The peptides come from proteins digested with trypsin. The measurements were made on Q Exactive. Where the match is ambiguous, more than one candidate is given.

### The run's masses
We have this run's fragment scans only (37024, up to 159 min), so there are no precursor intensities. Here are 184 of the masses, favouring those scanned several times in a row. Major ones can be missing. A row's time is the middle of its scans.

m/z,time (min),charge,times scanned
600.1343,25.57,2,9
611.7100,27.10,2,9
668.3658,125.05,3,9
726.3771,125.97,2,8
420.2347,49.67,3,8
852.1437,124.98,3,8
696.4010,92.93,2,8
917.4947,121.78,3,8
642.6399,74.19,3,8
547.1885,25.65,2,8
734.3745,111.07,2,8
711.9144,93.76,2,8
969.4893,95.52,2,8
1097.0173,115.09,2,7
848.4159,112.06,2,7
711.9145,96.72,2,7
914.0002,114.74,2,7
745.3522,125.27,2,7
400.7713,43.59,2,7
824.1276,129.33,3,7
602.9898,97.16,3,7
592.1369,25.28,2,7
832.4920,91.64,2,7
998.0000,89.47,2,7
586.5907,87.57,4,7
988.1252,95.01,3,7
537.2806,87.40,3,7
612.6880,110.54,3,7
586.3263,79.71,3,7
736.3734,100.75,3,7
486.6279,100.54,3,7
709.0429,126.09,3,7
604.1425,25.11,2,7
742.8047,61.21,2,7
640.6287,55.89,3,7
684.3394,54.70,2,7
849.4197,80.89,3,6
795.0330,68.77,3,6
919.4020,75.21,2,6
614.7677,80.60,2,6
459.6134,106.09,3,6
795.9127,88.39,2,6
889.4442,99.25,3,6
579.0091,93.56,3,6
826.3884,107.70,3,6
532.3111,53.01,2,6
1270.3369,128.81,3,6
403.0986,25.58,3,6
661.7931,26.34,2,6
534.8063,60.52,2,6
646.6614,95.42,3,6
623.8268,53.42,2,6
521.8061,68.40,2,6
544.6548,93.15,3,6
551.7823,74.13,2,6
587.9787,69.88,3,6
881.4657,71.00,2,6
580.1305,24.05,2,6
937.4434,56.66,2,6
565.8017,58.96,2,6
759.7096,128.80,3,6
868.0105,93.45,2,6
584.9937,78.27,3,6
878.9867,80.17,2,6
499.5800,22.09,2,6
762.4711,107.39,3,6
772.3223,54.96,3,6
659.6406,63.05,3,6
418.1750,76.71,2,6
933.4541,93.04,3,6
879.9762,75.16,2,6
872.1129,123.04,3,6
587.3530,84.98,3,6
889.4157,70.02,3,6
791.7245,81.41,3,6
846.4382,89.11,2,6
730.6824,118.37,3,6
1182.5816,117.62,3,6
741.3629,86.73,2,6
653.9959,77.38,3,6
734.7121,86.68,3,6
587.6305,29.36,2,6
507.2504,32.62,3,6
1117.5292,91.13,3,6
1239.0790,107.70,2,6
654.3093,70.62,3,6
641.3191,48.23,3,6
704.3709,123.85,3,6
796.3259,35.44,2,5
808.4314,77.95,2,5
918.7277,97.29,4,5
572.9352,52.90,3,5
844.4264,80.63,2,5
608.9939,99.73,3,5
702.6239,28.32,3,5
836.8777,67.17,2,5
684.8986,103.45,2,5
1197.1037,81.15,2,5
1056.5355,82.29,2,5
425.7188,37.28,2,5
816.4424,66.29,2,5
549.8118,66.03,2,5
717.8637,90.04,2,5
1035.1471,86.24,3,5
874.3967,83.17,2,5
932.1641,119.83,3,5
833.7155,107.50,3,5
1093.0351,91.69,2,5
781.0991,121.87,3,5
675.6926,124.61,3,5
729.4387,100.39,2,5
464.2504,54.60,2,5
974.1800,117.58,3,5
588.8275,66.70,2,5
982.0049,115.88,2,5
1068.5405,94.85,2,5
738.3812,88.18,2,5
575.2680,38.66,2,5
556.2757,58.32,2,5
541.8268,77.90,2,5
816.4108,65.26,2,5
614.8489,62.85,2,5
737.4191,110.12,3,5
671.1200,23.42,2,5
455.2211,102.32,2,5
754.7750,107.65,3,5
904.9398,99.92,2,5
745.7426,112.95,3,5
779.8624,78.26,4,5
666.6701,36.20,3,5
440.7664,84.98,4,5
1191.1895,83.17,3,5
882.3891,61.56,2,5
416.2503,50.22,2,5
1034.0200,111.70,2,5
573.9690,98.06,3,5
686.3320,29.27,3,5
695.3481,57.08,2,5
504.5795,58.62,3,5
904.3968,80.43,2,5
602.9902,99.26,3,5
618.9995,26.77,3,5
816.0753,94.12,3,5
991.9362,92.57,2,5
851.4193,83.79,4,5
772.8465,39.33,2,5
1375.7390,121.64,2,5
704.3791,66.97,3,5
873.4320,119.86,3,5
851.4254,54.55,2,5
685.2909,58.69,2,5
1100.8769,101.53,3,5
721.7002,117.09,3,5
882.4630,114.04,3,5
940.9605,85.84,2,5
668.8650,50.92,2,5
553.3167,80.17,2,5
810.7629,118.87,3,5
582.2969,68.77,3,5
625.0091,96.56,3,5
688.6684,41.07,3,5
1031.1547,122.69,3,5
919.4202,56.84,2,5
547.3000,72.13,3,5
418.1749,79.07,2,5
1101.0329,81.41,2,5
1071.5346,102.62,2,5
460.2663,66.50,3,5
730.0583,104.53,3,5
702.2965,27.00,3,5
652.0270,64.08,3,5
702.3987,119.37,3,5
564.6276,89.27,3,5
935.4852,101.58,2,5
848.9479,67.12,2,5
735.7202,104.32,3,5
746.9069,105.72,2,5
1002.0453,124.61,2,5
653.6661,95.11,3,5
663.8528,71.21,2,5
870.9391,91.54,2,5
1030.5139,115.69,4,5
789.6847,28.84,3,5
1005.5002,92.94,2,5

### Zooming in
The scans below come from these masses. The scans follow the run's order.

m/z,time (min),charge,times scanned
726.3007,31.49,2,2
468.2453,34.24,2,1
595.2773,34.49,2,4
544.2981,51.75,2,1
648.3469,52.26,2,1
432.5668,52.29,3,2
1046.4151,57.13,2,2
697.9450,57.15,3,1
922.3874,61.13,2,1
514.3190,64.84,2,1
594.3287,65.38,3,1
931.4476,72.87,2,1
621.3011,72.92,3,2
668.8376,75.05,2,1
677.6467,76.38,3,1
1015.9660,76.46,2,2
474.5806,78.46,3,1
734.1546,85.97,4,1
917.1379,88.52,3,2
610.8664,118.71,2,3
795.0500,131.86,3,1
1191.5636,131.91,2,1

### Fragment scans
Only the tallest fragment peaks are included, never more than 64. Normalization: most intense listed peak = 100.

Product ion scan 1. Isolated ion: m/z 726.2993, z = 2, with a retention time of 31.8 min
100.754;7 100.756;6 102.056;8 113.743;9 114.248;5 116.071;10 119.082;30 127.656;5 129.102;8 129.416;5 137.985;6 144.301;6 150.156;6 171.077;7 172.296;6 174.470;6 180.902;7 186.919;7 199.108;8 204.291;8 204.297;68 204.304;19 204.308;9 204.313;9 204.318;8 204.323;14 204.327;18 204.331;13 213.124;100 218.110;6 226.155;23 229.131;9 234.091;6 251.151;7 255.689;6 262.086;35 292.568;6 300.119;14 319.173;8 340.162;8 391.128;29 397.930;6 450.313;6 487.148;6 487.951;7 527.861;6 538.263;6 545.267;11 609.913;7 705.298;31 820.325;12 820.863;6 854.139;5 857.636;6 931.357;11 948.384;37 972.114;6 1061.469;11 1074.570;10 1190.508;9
First choice: TC(+57.02)EIQDC(+57.02)PEGSR
Confidence in the match: secure
Could also be: -
Peak labels: 319.17 y3; 545.27 y5; 705.30 y6; 820.33 y7; 948.38 y8; 1061.47 y9; 1190.51 y10; 262.09 b2; 391.13 b3; 931.36 y8-NH3; 234.09 a2; 102.06 immonium E

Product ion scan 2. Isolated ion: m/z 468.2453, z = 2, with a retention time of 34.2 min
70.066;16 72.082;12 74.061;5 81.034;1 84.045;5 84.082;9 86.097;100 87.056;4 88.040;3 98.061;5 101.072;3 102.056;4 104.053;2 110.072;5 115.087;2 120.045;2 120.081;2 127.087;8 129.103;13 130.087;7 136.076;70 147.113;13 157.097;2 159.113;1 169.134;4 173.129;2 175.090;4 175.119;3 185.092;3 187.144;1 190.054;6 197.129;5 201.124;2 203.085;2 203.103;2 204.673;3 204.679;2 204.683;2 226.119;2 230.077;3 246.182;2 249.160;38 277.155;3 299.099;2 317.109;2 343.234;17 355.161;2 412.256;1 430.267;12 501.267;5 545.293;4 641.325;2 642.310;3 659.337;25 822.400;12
First choice: LYNDSPVK
Confidence in the match: secure
Could also be: -
Peak labels: 147.11 y1; 246.18 y2; 343.23 y3; 430.27 y4; 545.29 y5; 659.34 y6; 822.40 y7; 277.16 b2; 129.10 y1-H2O; 130.09 y1-NH3; 412.26 y4-H2O; 641.33 y6-H2O; 642.31 y6-NH3; 249.16 a2; 157.10 SP-CO internal; 169.13 PV-CO internal; 185.09 SP internal; 197.13 PV internal; 230.08 ND internal; 299.10 NDS-H2O internal; 317.11 NDS internal; 70.07 immonium P; 72.08 immonium V; 84.08 immonium K-NH3; 86.10 immonium L/I; 87.06 immonium N; 88.04 immonium D; 136.08 immonium Y

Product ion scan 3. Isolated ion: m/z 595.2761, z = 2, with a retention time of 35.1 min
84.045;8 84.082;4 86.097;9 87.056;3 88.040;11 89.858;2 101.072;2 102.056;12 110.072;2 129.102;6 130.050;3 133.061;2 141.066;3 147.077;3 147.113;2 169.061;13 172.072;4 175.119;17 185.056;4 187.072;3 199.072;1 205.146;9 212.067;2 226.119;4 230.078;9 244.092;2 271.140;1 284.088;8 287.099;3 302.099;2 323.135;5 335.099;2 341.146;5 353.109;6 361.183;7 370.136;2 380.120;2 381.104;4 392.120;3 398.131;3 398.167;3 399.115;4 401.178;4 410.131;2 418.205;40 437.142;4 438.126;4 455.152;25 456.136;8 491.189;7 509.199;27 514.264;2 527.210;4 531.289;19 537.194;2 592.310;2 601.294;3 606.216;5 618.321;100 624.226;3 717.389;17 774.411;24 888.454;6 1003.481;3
First choice: EGDNGVSLGGER
Confidence in the match: secure
Could also be: -
Peak labels: 175.12 y1; 361.18 y3; 418.21 y4; 531.29 y5; 618.32 y6; 717.39 y7; 774.41 y8; 888.45 y9; 1003.48 y10; 187.07 b2; 302.10 b3; 401.18 y4-NH3; 514.26 y5-NH3; 601.29 y6-NH3; 169.06 b2-H2O; 284.09 b3-H2O; 398.13 b4-H2O; 399.12 b4-NH3; 455.15 b5-H2O; 456.14 b5-NH3; 102.06 a1; 172.07 NG internal; 230.08 DN internal; 244.09 GGE internal; 271.14 NGV internal; 287.10 GDN internal; 84.05 immonium E-H2O; 86.10 immonium L/I; 87.06 immonium N; 88.04 immonium D

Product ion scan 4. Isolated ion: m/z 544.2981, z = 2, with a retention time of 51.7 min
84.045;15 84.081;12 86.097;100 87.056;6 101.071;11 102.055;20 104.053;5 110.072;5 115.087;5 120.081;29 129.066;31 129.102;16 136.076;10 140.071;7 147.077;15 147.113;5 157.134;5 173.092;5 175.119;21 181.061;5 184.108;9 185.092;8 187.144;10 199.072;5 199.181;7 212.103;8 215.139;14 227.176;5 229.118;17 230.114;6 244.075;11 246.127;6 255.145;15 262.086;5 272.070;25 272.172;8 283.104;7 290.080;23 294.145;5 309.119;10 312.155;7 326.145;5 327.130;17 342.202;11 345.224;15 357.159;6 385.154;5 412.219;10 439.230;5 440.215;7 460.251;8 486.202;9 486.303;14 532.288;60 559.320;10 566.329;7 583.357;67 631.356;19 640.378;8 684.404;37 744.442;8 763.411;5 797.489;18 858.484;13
First choice: QTNLVPYPR
Confidence in the match: secure
Could also be: -
Peak labels: 175.12 y1; 272.17 y2; 532.29 y4; 631.36 y5; 744.44 y6; 858.48 y7; 230.11 b2; 255.15 y2-NH3; 212.10 b2-H2O; 326.15 b3-H2O; 327.13 b3-NH3; 439.23 b4-H2O; 440.22 b4-NH3; 101.07 a1; 84.05 immonium Q-NH3; 86.10 immonium L/I; 87.06 immonium N; 136.08 immonium Y

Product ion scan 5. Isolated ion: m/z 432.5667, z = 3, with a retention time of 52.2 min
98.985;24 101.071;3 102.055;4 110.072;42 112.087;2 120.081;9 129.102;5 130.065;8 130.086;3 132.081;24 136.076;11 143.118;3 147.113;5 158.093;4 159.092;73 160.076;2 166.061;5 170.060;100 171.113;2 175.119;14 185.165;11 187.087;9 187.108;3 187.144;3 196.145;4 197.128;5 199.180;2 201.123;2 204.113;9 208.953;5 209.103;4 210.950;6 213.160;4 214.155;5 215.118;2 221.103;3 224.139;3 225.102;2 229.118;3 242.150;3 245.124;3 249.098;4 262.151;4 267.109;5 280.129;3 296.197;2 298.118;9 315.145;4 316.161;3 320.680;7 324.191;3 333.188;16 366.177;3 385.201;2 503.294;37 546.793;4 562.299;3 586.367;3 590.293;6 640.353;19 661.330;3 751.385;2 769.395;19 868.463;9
First choice: WQLVEHAVASR
Confidence in the match: secure
Could also be: -
Peak labels: 175.12 y1; 262.15 y2; 333.19 y3; 503.29 y5; 640.35 y6; 320.68 y6++; 769.40 y7; 385.20 y7++; 868.46 y8; 315.15 b2; 158.09 y1-NH3; 245.12 y2-NH3; 316.16 y3-NH3; 751.39 y7-H2O; 546.79 y10-NH3++; 298.12 b2-NH3; 143.12 AV-CO internal; 171.11 AV internal; 185.17 LV-CO internal; 201.12 VE-CO internal; 209.10 HA internal; 213.16 LV internal; 214.16 QL-CO internal; 229.12 VE internal; 242.15 QL internal; 249.10 EH-H2O internal; 267.11 EH internal; 366.18 VEH internal; 101.07 immonium Q; 102.06 immonium E; 110.07 immonium H; 112.09 immonium R-NH3; 159.09 immonium W

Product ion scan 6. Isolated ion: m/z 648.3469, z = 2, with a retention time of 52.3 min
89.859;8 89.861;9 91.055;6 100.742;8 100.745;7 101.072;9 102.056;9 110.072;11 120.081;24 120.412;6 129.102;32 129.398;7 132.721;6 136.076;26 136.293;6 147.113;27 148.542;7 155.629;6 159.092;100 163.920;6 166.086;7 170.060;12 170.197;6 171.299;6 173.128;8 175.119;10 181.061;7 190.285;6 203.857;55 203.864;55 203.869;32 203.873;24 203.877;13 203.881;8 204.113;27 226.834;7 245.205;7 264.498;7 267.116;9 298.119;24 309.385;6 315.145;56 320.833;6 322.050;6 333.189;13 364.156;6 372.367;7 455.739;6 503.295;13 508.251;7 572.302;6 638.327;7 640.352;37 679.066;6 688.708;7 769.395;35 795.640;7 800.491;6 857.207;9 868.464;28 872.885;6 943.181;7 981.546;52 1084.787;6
The same neutral mass as scan 5, at another charge and at about the same time. Recurring here: that scan's b2, y1, y3, y5, y6, y7 and y8.
First choice: WQLVEHAVASR
Confidence in the match: secure
Could also be: -
Peak labels: 175.12 y1; 333.19 y3; 503.30 y5; 640.35 y6; 769.40 y7; 868.46 y8; 981.55 y9; 315.15 b2; 298.12 b2-NH3; 638.33 b5-H2O; 101.07 immonium Q; 102.06 immonium E; 110.07 immonium H; 159.09 immonium W

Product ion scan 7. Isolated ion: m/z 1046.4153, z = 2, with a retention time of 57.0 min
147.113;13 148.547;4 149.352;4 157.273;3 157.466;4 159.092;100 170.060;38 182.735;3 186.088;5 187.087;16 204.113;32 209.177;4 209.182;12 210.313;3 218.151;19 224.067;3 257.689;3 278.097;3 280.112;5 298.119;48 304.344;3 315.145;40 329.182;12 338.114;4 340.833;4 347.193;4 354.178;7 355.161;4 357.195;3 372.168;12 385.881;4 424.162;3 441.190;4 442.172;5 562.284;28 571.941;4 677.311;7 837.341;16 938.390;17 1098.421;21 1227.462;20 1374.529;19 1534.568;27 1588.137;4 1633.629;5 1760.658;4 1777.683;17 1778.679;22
First choice: WQGSVC(+57.02)FEC(+57.02)TC(+57.02)DSQEAK
Confidence in the match: secure
Could also be: -
Peak labels: 147.11 y1; 218.15 y2; 347.19 y3; 562.28 y5; 677.31 y6; 837.34 y7; 938.39 y8; 1098.42 y9; 1227.46 y10; 1374.53 y11; 1534.57 y12; 1633.63 y13; 1777.68 y15; 315.15 b2; 372.17 b3; 329.18 y3-H2O; 1760.66 y15-NH3; 298.12 b2-NH3; 441.19 b4-H2O; 442.17 b4-NH3; 186.09 QG internal; 159.09 immonium W; 1778.68 y15 isotope

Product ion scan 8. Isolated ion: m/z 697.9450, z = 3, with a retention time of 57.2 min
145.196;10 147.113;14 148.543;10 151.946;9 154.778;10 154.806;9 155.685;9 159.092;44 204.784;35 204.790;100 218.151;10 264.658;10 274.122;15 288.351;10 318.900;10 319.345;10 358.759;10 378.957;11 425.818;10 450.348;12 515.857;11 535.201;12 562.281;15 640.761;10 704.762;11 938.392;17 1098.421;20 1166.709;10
The same neutral mass as scan 7, in a different charge state and at about the same time. Shared peaks include scan 7's y1, y2, y5, y8 and y9.
First choice: WQGSVC(+57.02)FEC(+57.02)TC(+57.02)DSQEAK
Confidence in the match: probable
Could also be: -
Peak labels: 147.11 y1; 218.15 y2; 562.28 y5; 938.39 y8; 1098.42 y9; 159.09 immonium W

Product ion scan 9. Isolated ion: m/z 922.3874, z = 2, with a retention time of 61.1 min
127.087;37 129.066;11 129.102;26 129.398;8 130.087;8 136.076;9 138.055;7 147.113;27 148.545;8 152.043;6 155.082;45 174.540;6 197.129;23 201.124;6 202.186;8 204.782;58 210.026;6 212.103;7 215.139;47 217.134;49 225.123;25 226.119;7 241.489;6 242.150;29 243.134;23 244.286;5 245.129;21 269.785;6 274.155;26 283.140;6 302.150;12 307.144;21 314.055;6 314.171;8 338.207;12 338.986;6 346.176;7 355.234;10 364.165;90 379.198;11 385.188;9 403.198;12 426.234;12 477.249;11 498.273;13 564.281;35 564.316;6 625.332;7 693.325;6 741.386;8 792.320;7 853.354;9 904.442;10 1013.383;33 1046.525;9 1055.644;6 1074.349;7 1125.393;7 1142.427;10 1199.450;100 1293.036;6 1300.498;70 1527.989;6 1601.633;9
First choice: EIGPFTGEC(+57.02)C(+57.02)ESIGC(+57.02)K
Confidence in the match: secure
Could also be: -
Peak labels: 147.11 y1; 307.14 y2; 364.17 y3; 477.25 y4; 564.28 y5; 693.33 y6; 853.35 y7; 1013.38 y8; 1142.43 y9; 1199.45 y10; 1300.50 y11; 1601.63 y14; 243.13 b2; 129.10 y1-H2O; 130.09 y1-NH3; 1125.39 y9-NH3; 792.32 y14-H2O++; 225.12 b2-H2O; 379.20 b4-H2O; 215.14 a2; 127.09 GP-CO internal; 155.08 GP internal; 201.12 SI internal; 217.13 PF-CO internal; 245.13 PF internal; 302.15 GPF internal; 346.18 PFT internal; 403.20 GPFT internal

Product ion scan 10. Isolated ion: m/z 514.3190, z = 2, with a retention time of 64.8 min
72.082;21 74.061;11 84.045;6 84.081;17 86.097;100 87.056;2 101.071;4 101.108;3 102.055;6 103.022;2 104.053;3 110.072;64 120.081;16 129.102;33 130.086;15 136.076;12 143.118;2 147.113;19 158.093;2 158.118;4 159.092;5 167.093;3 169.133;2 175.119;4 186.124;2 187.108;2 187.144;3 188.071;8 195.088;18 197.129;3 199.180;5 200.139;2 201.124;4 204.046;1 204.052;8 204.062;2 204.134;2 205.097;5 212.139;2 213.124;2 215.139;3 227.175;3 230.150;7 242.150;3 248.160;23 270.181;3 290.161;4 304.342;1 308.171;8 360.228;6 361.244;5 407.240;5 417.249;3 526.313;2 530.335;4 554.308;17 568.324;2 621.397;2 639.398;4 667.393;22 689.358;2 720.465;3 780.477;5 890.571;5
First choice: HGIVFLITK
Confidence in the match: secure
Could also be: -
Peak labels: 147.11 y1; 248.16 y2; 361.24 y3; 621.40 y5; 720.47 y6; 890.57 y8; 195.09 b2; 308.17 b3; 407.24 b4; 554.31 b5; 667.39 b6; 780.48 b7; 129.10 y1-H2O; 130.09 y1-NH3; 230.15 y2-H2O; 290.16 b3-H2O; 167.09 a2; 526.31 a5; 639.40 a6; 187.14 IT-CO internal; 197.13 IT-H2O internal; 199.18 LI-CO internal; 215.14 IT internal; 227.18 LI internal; 270.18 GIV internal; 360.23 IVF internal; 417.25 GIVF internal; 72.08 immonium V; 74.06 immonium T; 84.08 immonium K-NH3; 86.10 immonium L/I; 101.11 immonium K; 110.07 immonium H; 120.08 immonium F

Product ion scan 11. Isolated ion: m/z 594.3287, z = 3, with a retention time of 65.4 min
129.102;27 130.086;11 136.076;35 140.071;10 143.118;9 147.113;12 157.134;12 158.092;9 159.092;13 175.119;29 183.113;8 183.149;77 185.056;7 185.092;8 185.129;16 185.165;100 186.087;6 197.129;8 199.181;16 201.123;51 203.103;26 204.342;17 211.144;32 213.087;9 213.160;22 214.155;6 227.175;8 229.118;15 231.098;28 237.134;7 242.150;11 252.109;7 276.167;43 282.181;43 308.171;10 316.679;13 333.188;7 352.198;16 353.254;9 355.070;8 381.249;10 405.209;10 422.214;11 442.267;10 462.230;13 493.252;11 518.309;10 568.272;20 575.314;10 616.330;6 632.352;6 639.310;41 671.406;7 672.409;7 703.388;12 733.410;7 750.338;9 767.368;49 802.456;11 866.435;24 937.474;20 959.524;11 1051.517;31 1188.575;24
First choice: LVPIAVHNAVQAYE(+14.02)SR
Confidence in the match: favoured
Could also be: -
Peak labels: 175.12 y1; 405.21 y3; 568.27 y4; 639.31 y5; 767.37 y6; 866.44 y7; 937.47 y8; 1051.52 y9; 1188.58 y10; 213.16 b2; 158.09 y1-NH3; 750.34 y6-NH3; 185.17 a2; 282.18 PIA internal; 308.17 AVH internal; 381.25 VPIA internal; 422.21 AVHN internal; 518.31 PIAVH internal; 632.35 PIAVHN internal; 136.08 immonium Y

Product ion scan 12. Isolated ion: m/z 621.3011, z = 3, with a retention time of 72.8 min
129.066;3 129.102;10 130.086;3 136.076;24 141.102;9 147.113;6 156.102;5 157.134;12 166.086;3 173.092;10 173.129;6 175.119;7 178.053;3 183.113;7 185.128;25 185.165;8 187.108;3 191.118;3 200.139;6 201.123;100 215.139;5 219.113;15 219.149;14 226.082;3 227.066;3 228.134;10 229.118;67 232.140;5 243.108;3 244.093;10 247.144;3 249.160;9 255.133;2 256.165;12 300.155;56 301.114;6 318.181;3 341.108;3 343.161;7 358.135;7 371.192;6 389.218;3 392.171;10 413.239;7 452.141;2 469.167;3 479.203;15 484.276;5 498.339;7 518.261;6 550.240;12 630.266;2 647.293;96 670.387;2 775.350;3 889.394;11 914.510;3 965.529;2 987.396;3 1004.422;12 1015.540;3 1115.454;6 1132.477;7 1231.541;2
First choice: DIALAFVQDNQPASC(+57.02)GR
Confidence in the match: favoured
Could also be: -
Peak labels: 175.12 y1; 232.14 y2; 392.17 y3; 479.20 y4; 550.24 y5; 647.29 y6; 775.35 y7; 889.39 y8; 1004.42 y9; 1132.48 y10; 1231.54 y11; 229.12 b2; 300.16 b3; 413.24 b4; 484.28 b5; 630.27 y6-NH3; 987.40 y9-NH3; 1115.45 y10-NH3; 201.12 a2; 157.13 IA-CO internal; 185.13 IA internal; 191.12 AF-CO internal; 200.14 VQ-CO internal; 219.11 AF internal; 219.15 FV-CO internal; 228.13 VQ internal; 243.11 NQ internal; 244.09 QD internal; 247.14 FV internal; 256.17 ALA internal; 318.18 AFV internal; 343.16 VQD internal; 358.14 QDN internal

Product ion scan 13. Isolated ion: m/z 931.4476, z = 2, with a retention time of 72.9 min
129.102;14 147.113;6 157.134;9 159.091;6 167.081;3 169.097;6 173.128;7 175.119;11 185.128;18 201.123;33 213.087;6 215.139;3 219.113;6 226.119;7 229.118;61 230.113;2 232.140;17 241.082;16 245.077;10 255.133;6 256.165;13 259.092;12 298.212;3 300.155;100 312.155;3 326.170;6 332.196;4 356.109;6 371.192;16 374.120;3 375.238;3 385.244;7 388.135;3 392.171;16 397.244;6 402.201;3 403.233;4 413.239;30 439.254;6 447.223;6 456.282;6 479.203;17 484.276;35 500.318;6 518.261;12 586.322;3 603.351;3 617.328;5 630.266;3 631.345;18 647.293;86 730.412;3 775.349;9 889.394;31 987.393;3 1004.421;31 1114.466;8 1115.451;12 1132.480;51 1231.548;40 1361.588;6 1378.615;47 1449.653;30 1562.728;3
First choice: DIALAFVQDNQPASC(+57.02)GR
Confidence in the match: favoured
Could also be: -
Peak labels: 175.12 y1; 232.14 y2; 392.17 y3; 479.20 y4; 647.29 y6; 775.35 y7; 889.39 y8; 1004.42 y9; 1132.48 y10; 1231.55 y11; 1378.62 y12; 1449.65 y13; 1562.73 y14; 229.12 b2; 300.16 b3; 413.24 b4; 484.28 b5; 631.35 b6; 730.41 b7; 630.27 y6-NH3; 987.39 y9-NH3; 1114.47 y10-H2O; 1115.45 y10-NH3; 1361.59 y12-NH3; 201.12 a2; 385.24 a4; 456.28 a5; 603.35 a6; 157.13 IA-CO internal; 169.10 PA internal; 185.13 IA internal; 219.11 AF internal; 226.12 QP internal; 256.17 ALA internal; 298.21 IAL internal; 332.20 LAF internal; 403.23 ALAF internal

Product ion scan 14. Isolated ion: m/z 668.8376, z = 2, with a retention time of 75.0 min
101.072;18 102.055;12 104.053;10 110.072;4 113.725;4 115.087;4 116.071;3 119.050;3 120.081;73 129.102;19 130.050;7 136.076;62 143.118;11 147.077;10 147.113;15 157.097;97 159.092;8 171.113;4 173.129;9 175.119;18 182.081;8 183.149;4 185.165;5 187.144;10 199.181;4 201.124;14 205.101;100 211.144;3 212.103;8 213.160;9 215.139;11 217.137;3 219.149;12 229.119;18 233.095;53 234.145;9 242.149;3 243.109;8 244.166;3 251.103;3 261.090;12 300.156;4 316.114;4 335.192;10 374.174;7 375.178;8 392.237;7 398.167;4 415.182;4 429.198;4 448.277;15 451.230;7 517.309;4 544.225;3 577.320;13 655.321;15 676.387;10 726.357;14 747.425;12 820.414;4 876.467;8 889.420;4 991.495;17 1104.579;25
First choice: TMLDEAVELTSK
Confidence in the match: secure
Could also be: -
Peak labels: 147.11 y1; 234.15 y2; 335.19 y3; 448.28 y4; 577.32 y5; 676.39 y6; 747.43 y7; 876.47 y8; 991.50 y9; 1104.58 y10; 233.10 b2; 129.10 y1-H2O; 205.10 a2; 300.16 EAV internal; 316.11 DEA internal; 415.18 DEAV internal; 429.20 LDEA internal; 102.06 immonium E; 104.05 immonium M

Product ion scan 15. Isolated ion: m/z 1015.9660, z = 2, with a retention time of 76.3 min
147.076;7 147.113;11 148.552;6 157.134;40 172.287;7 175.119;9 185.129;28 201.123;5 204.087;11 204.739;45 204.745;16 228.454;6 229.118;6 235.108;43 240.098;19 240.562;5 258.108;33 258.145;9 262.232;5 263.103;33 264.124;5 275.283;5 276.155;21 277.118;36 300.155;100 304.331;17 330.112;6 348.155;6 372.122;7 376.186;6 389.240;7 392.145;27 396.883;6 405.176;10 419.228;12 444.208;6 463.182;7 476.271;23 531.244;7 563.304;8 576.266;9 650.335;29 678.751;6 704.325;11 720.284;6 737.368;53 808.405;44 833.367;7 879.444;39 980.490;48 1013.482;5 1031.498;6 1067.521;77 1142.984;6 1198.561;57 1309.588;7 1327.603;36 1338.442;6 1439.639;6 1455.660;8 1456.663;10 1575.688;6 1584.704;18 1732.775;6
First choice: ALDFEQEMSTAASSSSLEK
Confidence in the match: secure
Could also be: -
Peak labels: 147.11 y1; 276.16 y2; 389.24 y3; 476.27 y4; 563.30 y5; 650.34 y6; 737.37 y7; 808.41 y8; 879.44 y9; 980.49 y10; 1067.52 y11; 1198.56 y12; 1327.60 y13; 1455.66 y14; 1584.70 y15; 185.13 b2; 300.16 b3; 576.27 b5; 704.33 b6; 833.37 b7; 258.15 y2-H2O; 1309.59 y13-H2O; 157.13 a2; 201.12 SL internal; 229.12 LD internal; 235.11 DF-CO internal; 240.10 EQ-H2O internal; 258.11 EQ internal; 263.10 DF internal; 277.12 FE internal; 376.19 LDF internal; 392.15 DFE internal; 405.18 FEQ internal; 1456.66 y14 isotope

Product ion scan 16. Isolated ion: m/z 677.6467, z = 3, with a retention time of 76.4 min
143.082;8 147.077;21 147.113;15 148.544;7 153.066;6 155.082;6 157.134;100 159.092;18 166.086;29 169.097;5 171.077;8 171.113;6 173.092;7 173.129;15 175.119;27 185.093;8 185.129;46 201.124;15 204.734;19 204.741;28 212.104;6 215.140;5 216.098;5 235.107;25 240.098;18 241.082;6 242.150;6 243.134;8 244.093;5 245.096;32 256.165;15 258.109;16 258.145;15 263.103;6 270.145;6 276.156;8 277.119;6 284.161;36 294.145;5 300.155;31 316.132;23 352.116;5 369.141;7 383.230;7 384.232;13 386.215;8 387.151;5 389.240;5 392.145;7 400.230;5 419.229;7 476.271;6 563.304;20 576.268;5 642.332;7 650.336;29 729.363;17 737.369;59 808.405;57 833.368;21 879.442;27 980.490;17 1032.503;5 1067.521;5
The same neutral mass as scan 15, at another charge and at about the same time. The peaks in common include scan 15's y4, y5, y6, y7, y8, y9, y10 and y11.
First choice: ALDFEQEMSTAASSSSLEK
Confidence in the match: secure
Could also be: -
Peak labels: 147.11 y1; 276.16 y2; 389.24 y3; 476.27 y4; 563.30 y5; 650.34 y6; 737.37 y7; 808.41 y8; 879.44 y9; 980.49 y10; 1067.52 y11; 185.13 b2; 300.16 b3; 576.27 b5; 833.37 b7; 258.15 y2-H2O; 157.13 a2; 143.08 AA internal; 155.08 TA-H2O internal; 173.09 TA internal; 173.13 SL-CO internal; 201.12 SL internal; 215.14 LE-CO internal; 235.11 DF-CO internal; 240.10 EQ-H2O internal; 243.13 LE internal; 258.11 EQ internal; 263.10 DF internal; 277.12 FE internal; 369.14 EQE-H2O internal; 387.15 EQE internal; 392.15 DFE internal

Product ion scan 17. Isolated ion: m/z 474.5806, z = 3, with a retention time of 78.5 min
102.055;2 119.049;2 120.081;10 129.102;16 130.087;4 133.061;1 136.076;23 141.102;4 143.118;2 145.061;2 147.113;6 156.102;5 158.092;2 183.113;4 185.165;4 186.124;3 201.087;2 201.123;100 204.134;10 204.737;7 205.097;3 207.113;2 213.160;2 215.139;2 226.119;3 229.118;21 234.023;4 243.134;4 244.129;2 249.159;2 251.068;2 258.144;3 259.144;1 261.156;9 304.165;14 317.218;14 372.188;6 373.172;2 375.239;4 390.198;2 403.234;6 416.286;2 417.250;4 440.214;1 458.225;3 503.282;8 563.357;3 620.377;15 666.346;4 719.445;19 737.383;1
First choice: SGLEALNAYLENK
Confidence in the match: secure
Could also be: -
Peak labels: 147.11 y1; 261.16 y2; 390.20 y3; 503.28 y4; 666.35 y5; 737.38 y6; 145.06 b2; 258.14 b3; 458.23 b5; 129.10 y1-H2O; 130.09 y1-NH3; 244.13 y2-NH3; 372.19 y3-H2O; 373.17 y3-NH3; 440.21 b5-H2O; 102.06 immonium E; 136.08 immonium Y
Probable second peptide in the scan: DIVGFVIGK, 2+, precursor 474.28. Ions: 204.13 y2; 229.12 b2; 317.22 y3; 416.29 y4; 563.36 y5; 620.38 y6; 719.45 y7

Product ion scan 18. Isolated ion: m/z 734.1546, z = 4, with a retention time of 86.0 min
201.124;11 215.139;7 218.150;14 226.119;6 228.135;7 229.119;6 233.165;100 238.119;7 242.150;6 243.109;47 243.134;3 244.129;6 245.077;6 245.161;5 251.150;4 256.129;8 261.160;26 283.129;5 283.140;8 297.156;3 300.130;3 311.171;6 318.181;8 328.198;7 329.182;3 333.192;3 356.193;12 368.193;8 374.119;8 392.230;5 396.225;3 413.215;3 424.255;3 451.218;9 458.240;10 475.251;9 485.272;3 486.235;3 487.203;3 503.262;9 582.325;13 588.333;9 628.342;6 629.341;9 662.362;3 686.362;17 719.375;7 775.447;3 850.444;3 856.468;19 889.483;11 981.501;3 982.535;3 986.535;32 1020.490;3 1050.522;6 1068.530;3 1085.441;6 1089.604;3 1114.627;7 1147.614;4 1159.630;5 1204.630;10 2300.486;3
First choice: FLGGQIGPTVGLHLNSLDKPGIMLGAEAK
Confidence in the match: probable
Could also be: -
Peak labels: 218.15 y2; 475.25 y5; 588.33 y6; 719.38 y7; 889.48 y9; 986.54 y10; 1114.63 y11; 982.54 y19++; 1159.63 y23++; 261.16 b2; 318.18 b3; 503.26 b5; 201.12 y2-NH3; 329.18 y3-H2O; 486.24 b5-NH3; 233.17 a2; 228.14 LN internal; 229.12 LD internal; 238.12 GPT-H2O internal; 242.15 QI internal; 243.11 GGQ internal; 244.13 DK internal; 251.15 LH internal; 256.13 GPT internal; 356.19 LGGQ internal; 396.23 QIGP internal
Probable second peptide in the scan: SVLHESTLNSFMGLGPQAWK, 3+, precursor 734.71. Ions: 333.19 y2; 629.34 y5; 686.36 y6; 856.47 y8; 981.50 b9; 1068.53 b10

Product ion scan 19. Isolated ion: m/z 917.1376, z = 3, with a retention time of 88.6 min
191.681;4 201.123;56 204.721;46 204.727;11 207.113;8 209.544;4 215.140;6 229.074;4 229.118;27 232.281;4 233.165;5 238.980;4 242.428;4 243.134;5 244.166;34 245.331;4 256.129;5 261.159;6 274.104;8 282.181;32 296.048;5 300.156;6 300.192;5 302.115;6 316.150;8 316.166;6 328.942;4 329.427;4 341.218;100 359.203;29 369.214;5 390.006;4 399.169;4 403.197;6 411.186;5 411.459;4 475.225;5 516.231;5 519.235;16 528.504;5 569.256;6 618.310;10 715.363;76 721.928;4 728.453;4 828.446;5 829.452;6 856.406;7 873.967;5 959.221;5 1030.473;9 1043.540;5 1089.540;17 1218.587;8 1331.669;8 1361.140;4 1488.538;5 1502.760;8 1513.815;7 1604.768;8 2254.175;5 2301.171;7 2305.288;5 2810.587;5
First choice: no confident match

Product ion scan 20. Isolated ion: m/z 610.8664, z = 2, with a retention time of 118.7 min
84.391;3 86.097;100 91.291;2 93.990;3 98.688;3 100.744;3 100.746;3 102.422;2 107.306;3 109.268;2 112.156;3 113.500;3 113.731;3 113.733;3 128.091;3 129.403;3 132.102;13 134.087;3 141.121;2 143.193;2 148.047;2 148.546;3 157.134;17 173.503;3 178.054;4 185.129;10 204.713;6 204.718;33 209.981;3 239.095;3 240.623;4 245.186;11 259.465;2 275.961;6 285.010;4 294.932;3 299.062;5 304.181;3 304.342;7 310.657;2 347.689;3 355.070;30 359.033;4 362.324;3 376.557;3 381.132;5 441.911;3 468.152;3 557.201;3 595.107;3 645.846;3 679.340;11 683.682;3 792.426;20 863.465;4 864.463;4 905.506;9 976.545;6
First choice: IADLEHILALL
Confidence in the match: secure
Could also be: -
Peak labels: 132.10 y1; 245.19 y2; 185.13 b2; 679.34 b6; 792.43 b7; 905.51 b8; 976.55 b9; 157.13 a2; 86.10 immonium L/I

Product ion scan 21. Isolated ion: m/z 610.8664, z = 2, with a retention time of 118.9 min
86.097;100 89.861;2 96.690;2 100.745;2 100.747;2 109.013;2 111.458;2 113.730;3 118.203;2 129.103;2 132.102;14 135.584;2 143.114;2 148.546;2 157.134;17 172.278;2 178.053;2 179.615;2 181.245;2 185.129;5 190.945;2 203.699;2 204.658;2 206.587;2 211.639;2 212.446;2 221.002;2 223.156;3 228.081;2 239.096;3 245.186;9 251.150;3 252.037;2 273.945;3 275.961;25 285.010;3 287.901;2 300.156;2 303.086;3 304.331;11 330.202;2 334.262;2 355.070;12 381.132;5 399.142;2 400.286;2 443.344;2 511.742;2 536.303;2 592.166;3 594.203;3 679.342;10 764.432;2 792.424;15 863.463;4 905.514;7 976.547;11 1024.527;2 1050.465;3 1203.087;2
The same precursor as scan 20 and at about the same time. Recurring here: scan 20's b2, b6, b7, b8, b9, y1 and y2.
First choice: IADLEHILALL
Confidence in the match: secure
Could also be: -
Peak labels: 132.10 y1; 245.19 y2; 185.13 b2; 300.16 b3; 679.34 b6; 792.42 b7; 905.51 b8; 976.55 b9; 157.13 a2; 764.43 a7; 223.16 HI-CO internal; 251.15 HI internal; 86.10 immonium L/I

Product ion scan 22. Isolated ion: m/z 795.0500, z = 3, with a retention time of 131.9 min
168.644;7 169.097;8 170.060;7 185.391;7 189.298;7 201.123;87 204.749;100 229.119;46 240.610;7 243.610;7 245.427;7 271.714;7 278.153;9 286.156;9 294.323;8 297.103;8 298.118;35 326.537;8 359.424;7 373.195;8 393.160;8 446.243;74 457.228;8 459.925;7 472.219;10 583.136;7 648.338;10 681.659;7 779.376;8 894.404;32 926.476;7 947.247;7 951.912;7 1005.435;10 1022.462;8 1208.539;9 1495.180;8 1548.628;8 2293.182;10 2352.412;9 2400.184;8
First choice: DLLDWGLDFVWQDMTTPAMK via the M+1 peak
Confidence in the match: probable
Could also be: -
Peak labels: 278.15 y2; 446.24 y4; 648.34 y6; 779.38 y7; 894.40 y8; 1022.46 y9; 1208.54 y10; 229.12 b2; 457.23 b4; 1005.44 y9-NH3; 201.12 a2; 169.10 PA internal; 286.16 VW internal; 472.22 LDWG internal

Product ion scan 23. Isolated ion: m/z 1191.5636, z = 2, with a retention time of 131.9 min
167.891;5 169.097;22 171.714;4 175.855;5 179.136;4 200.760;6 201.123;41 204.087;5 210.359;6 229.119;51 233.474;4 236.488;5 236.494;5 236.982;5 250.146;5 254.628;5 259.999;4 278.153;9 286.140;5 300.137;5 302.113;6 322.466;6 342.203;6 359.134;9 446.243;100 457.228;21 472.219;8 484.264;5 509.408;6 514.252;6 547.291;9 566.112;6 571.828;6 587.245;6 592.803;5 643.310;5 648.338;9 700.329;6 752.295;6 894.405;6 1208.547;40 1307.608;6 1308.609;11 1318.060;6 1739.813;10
First choice: DLLDWGLDFVWQDMTTPAMK
Confidence in the match: secure
Could also be: -
Peak labels: 278.15 y2; 446.24 y4; 547.29 y5; 648.34 y6; 894.41 y8; 1208.55 y10; 1307.61 y11; 1739.81 y15; 229.12 b2; 342.20 b3; 457.23 b4; 643.31 b5; 700.33 b6; 201.12 a2; 169.10 PA internal; 286.14 GLD internal; 300.14 PAM internal; 302.11 DW internal; 359.13 DWG internal; 472.22 LDWG internal

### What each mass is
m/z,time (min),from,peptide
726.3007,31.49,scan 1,TC(+57.02)EIQDC(+57.02)PEGSR
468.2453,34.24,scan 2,LYNDSPVK
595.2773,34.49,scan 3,EGDNGVSLGGER
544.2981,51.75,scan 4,QTNLVPYPR
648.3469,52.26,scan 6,WQLVEHAVASR
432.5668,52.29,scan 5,WQLVEHAVASR
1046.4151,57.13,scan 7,WQGSVC(+57.02)FEC(+57.02)TC(+57.02)DSQEAK
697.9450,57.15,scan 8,WQGSVC(+57.02)FEC(+57.02)TC(+57.02)DSQEAK
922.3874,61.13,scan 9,EIGPFTGEC(+57.02)C(+57.02)ESIGC(+57.02)K
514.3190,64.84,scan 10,HGIVFLITK
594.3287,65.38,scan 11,LVPIAVHNAVQAYE(+14.02)SR (uncertain)
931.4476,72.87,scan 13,DIALAFVQDNQPASC(+57.02)GR (uncertain)
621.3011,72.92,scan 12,DIALAFVQDNQPASC(+57.02)GR (uncertain)
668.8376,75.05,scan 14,TMLDEAVELTSK
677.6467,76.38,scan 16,ALDFEQEMSTAASSSSLEK
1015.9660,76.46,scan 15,ALDFEQEMSTAASSSSLEK
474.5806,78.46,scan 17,SGLEALNAYLENK
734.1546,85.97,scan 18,FLGGQIGPTVGLHLNSLDKPGIMLGAEAK
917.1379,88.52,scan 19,unassigned
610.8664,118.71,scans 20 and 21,IADLEHILALL
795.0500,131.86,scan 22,DLLDWGLDFVWQDMTTPAMK via the M+1 peak
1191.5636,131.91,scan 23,DLLDWGLDFVWQDMTTPAMK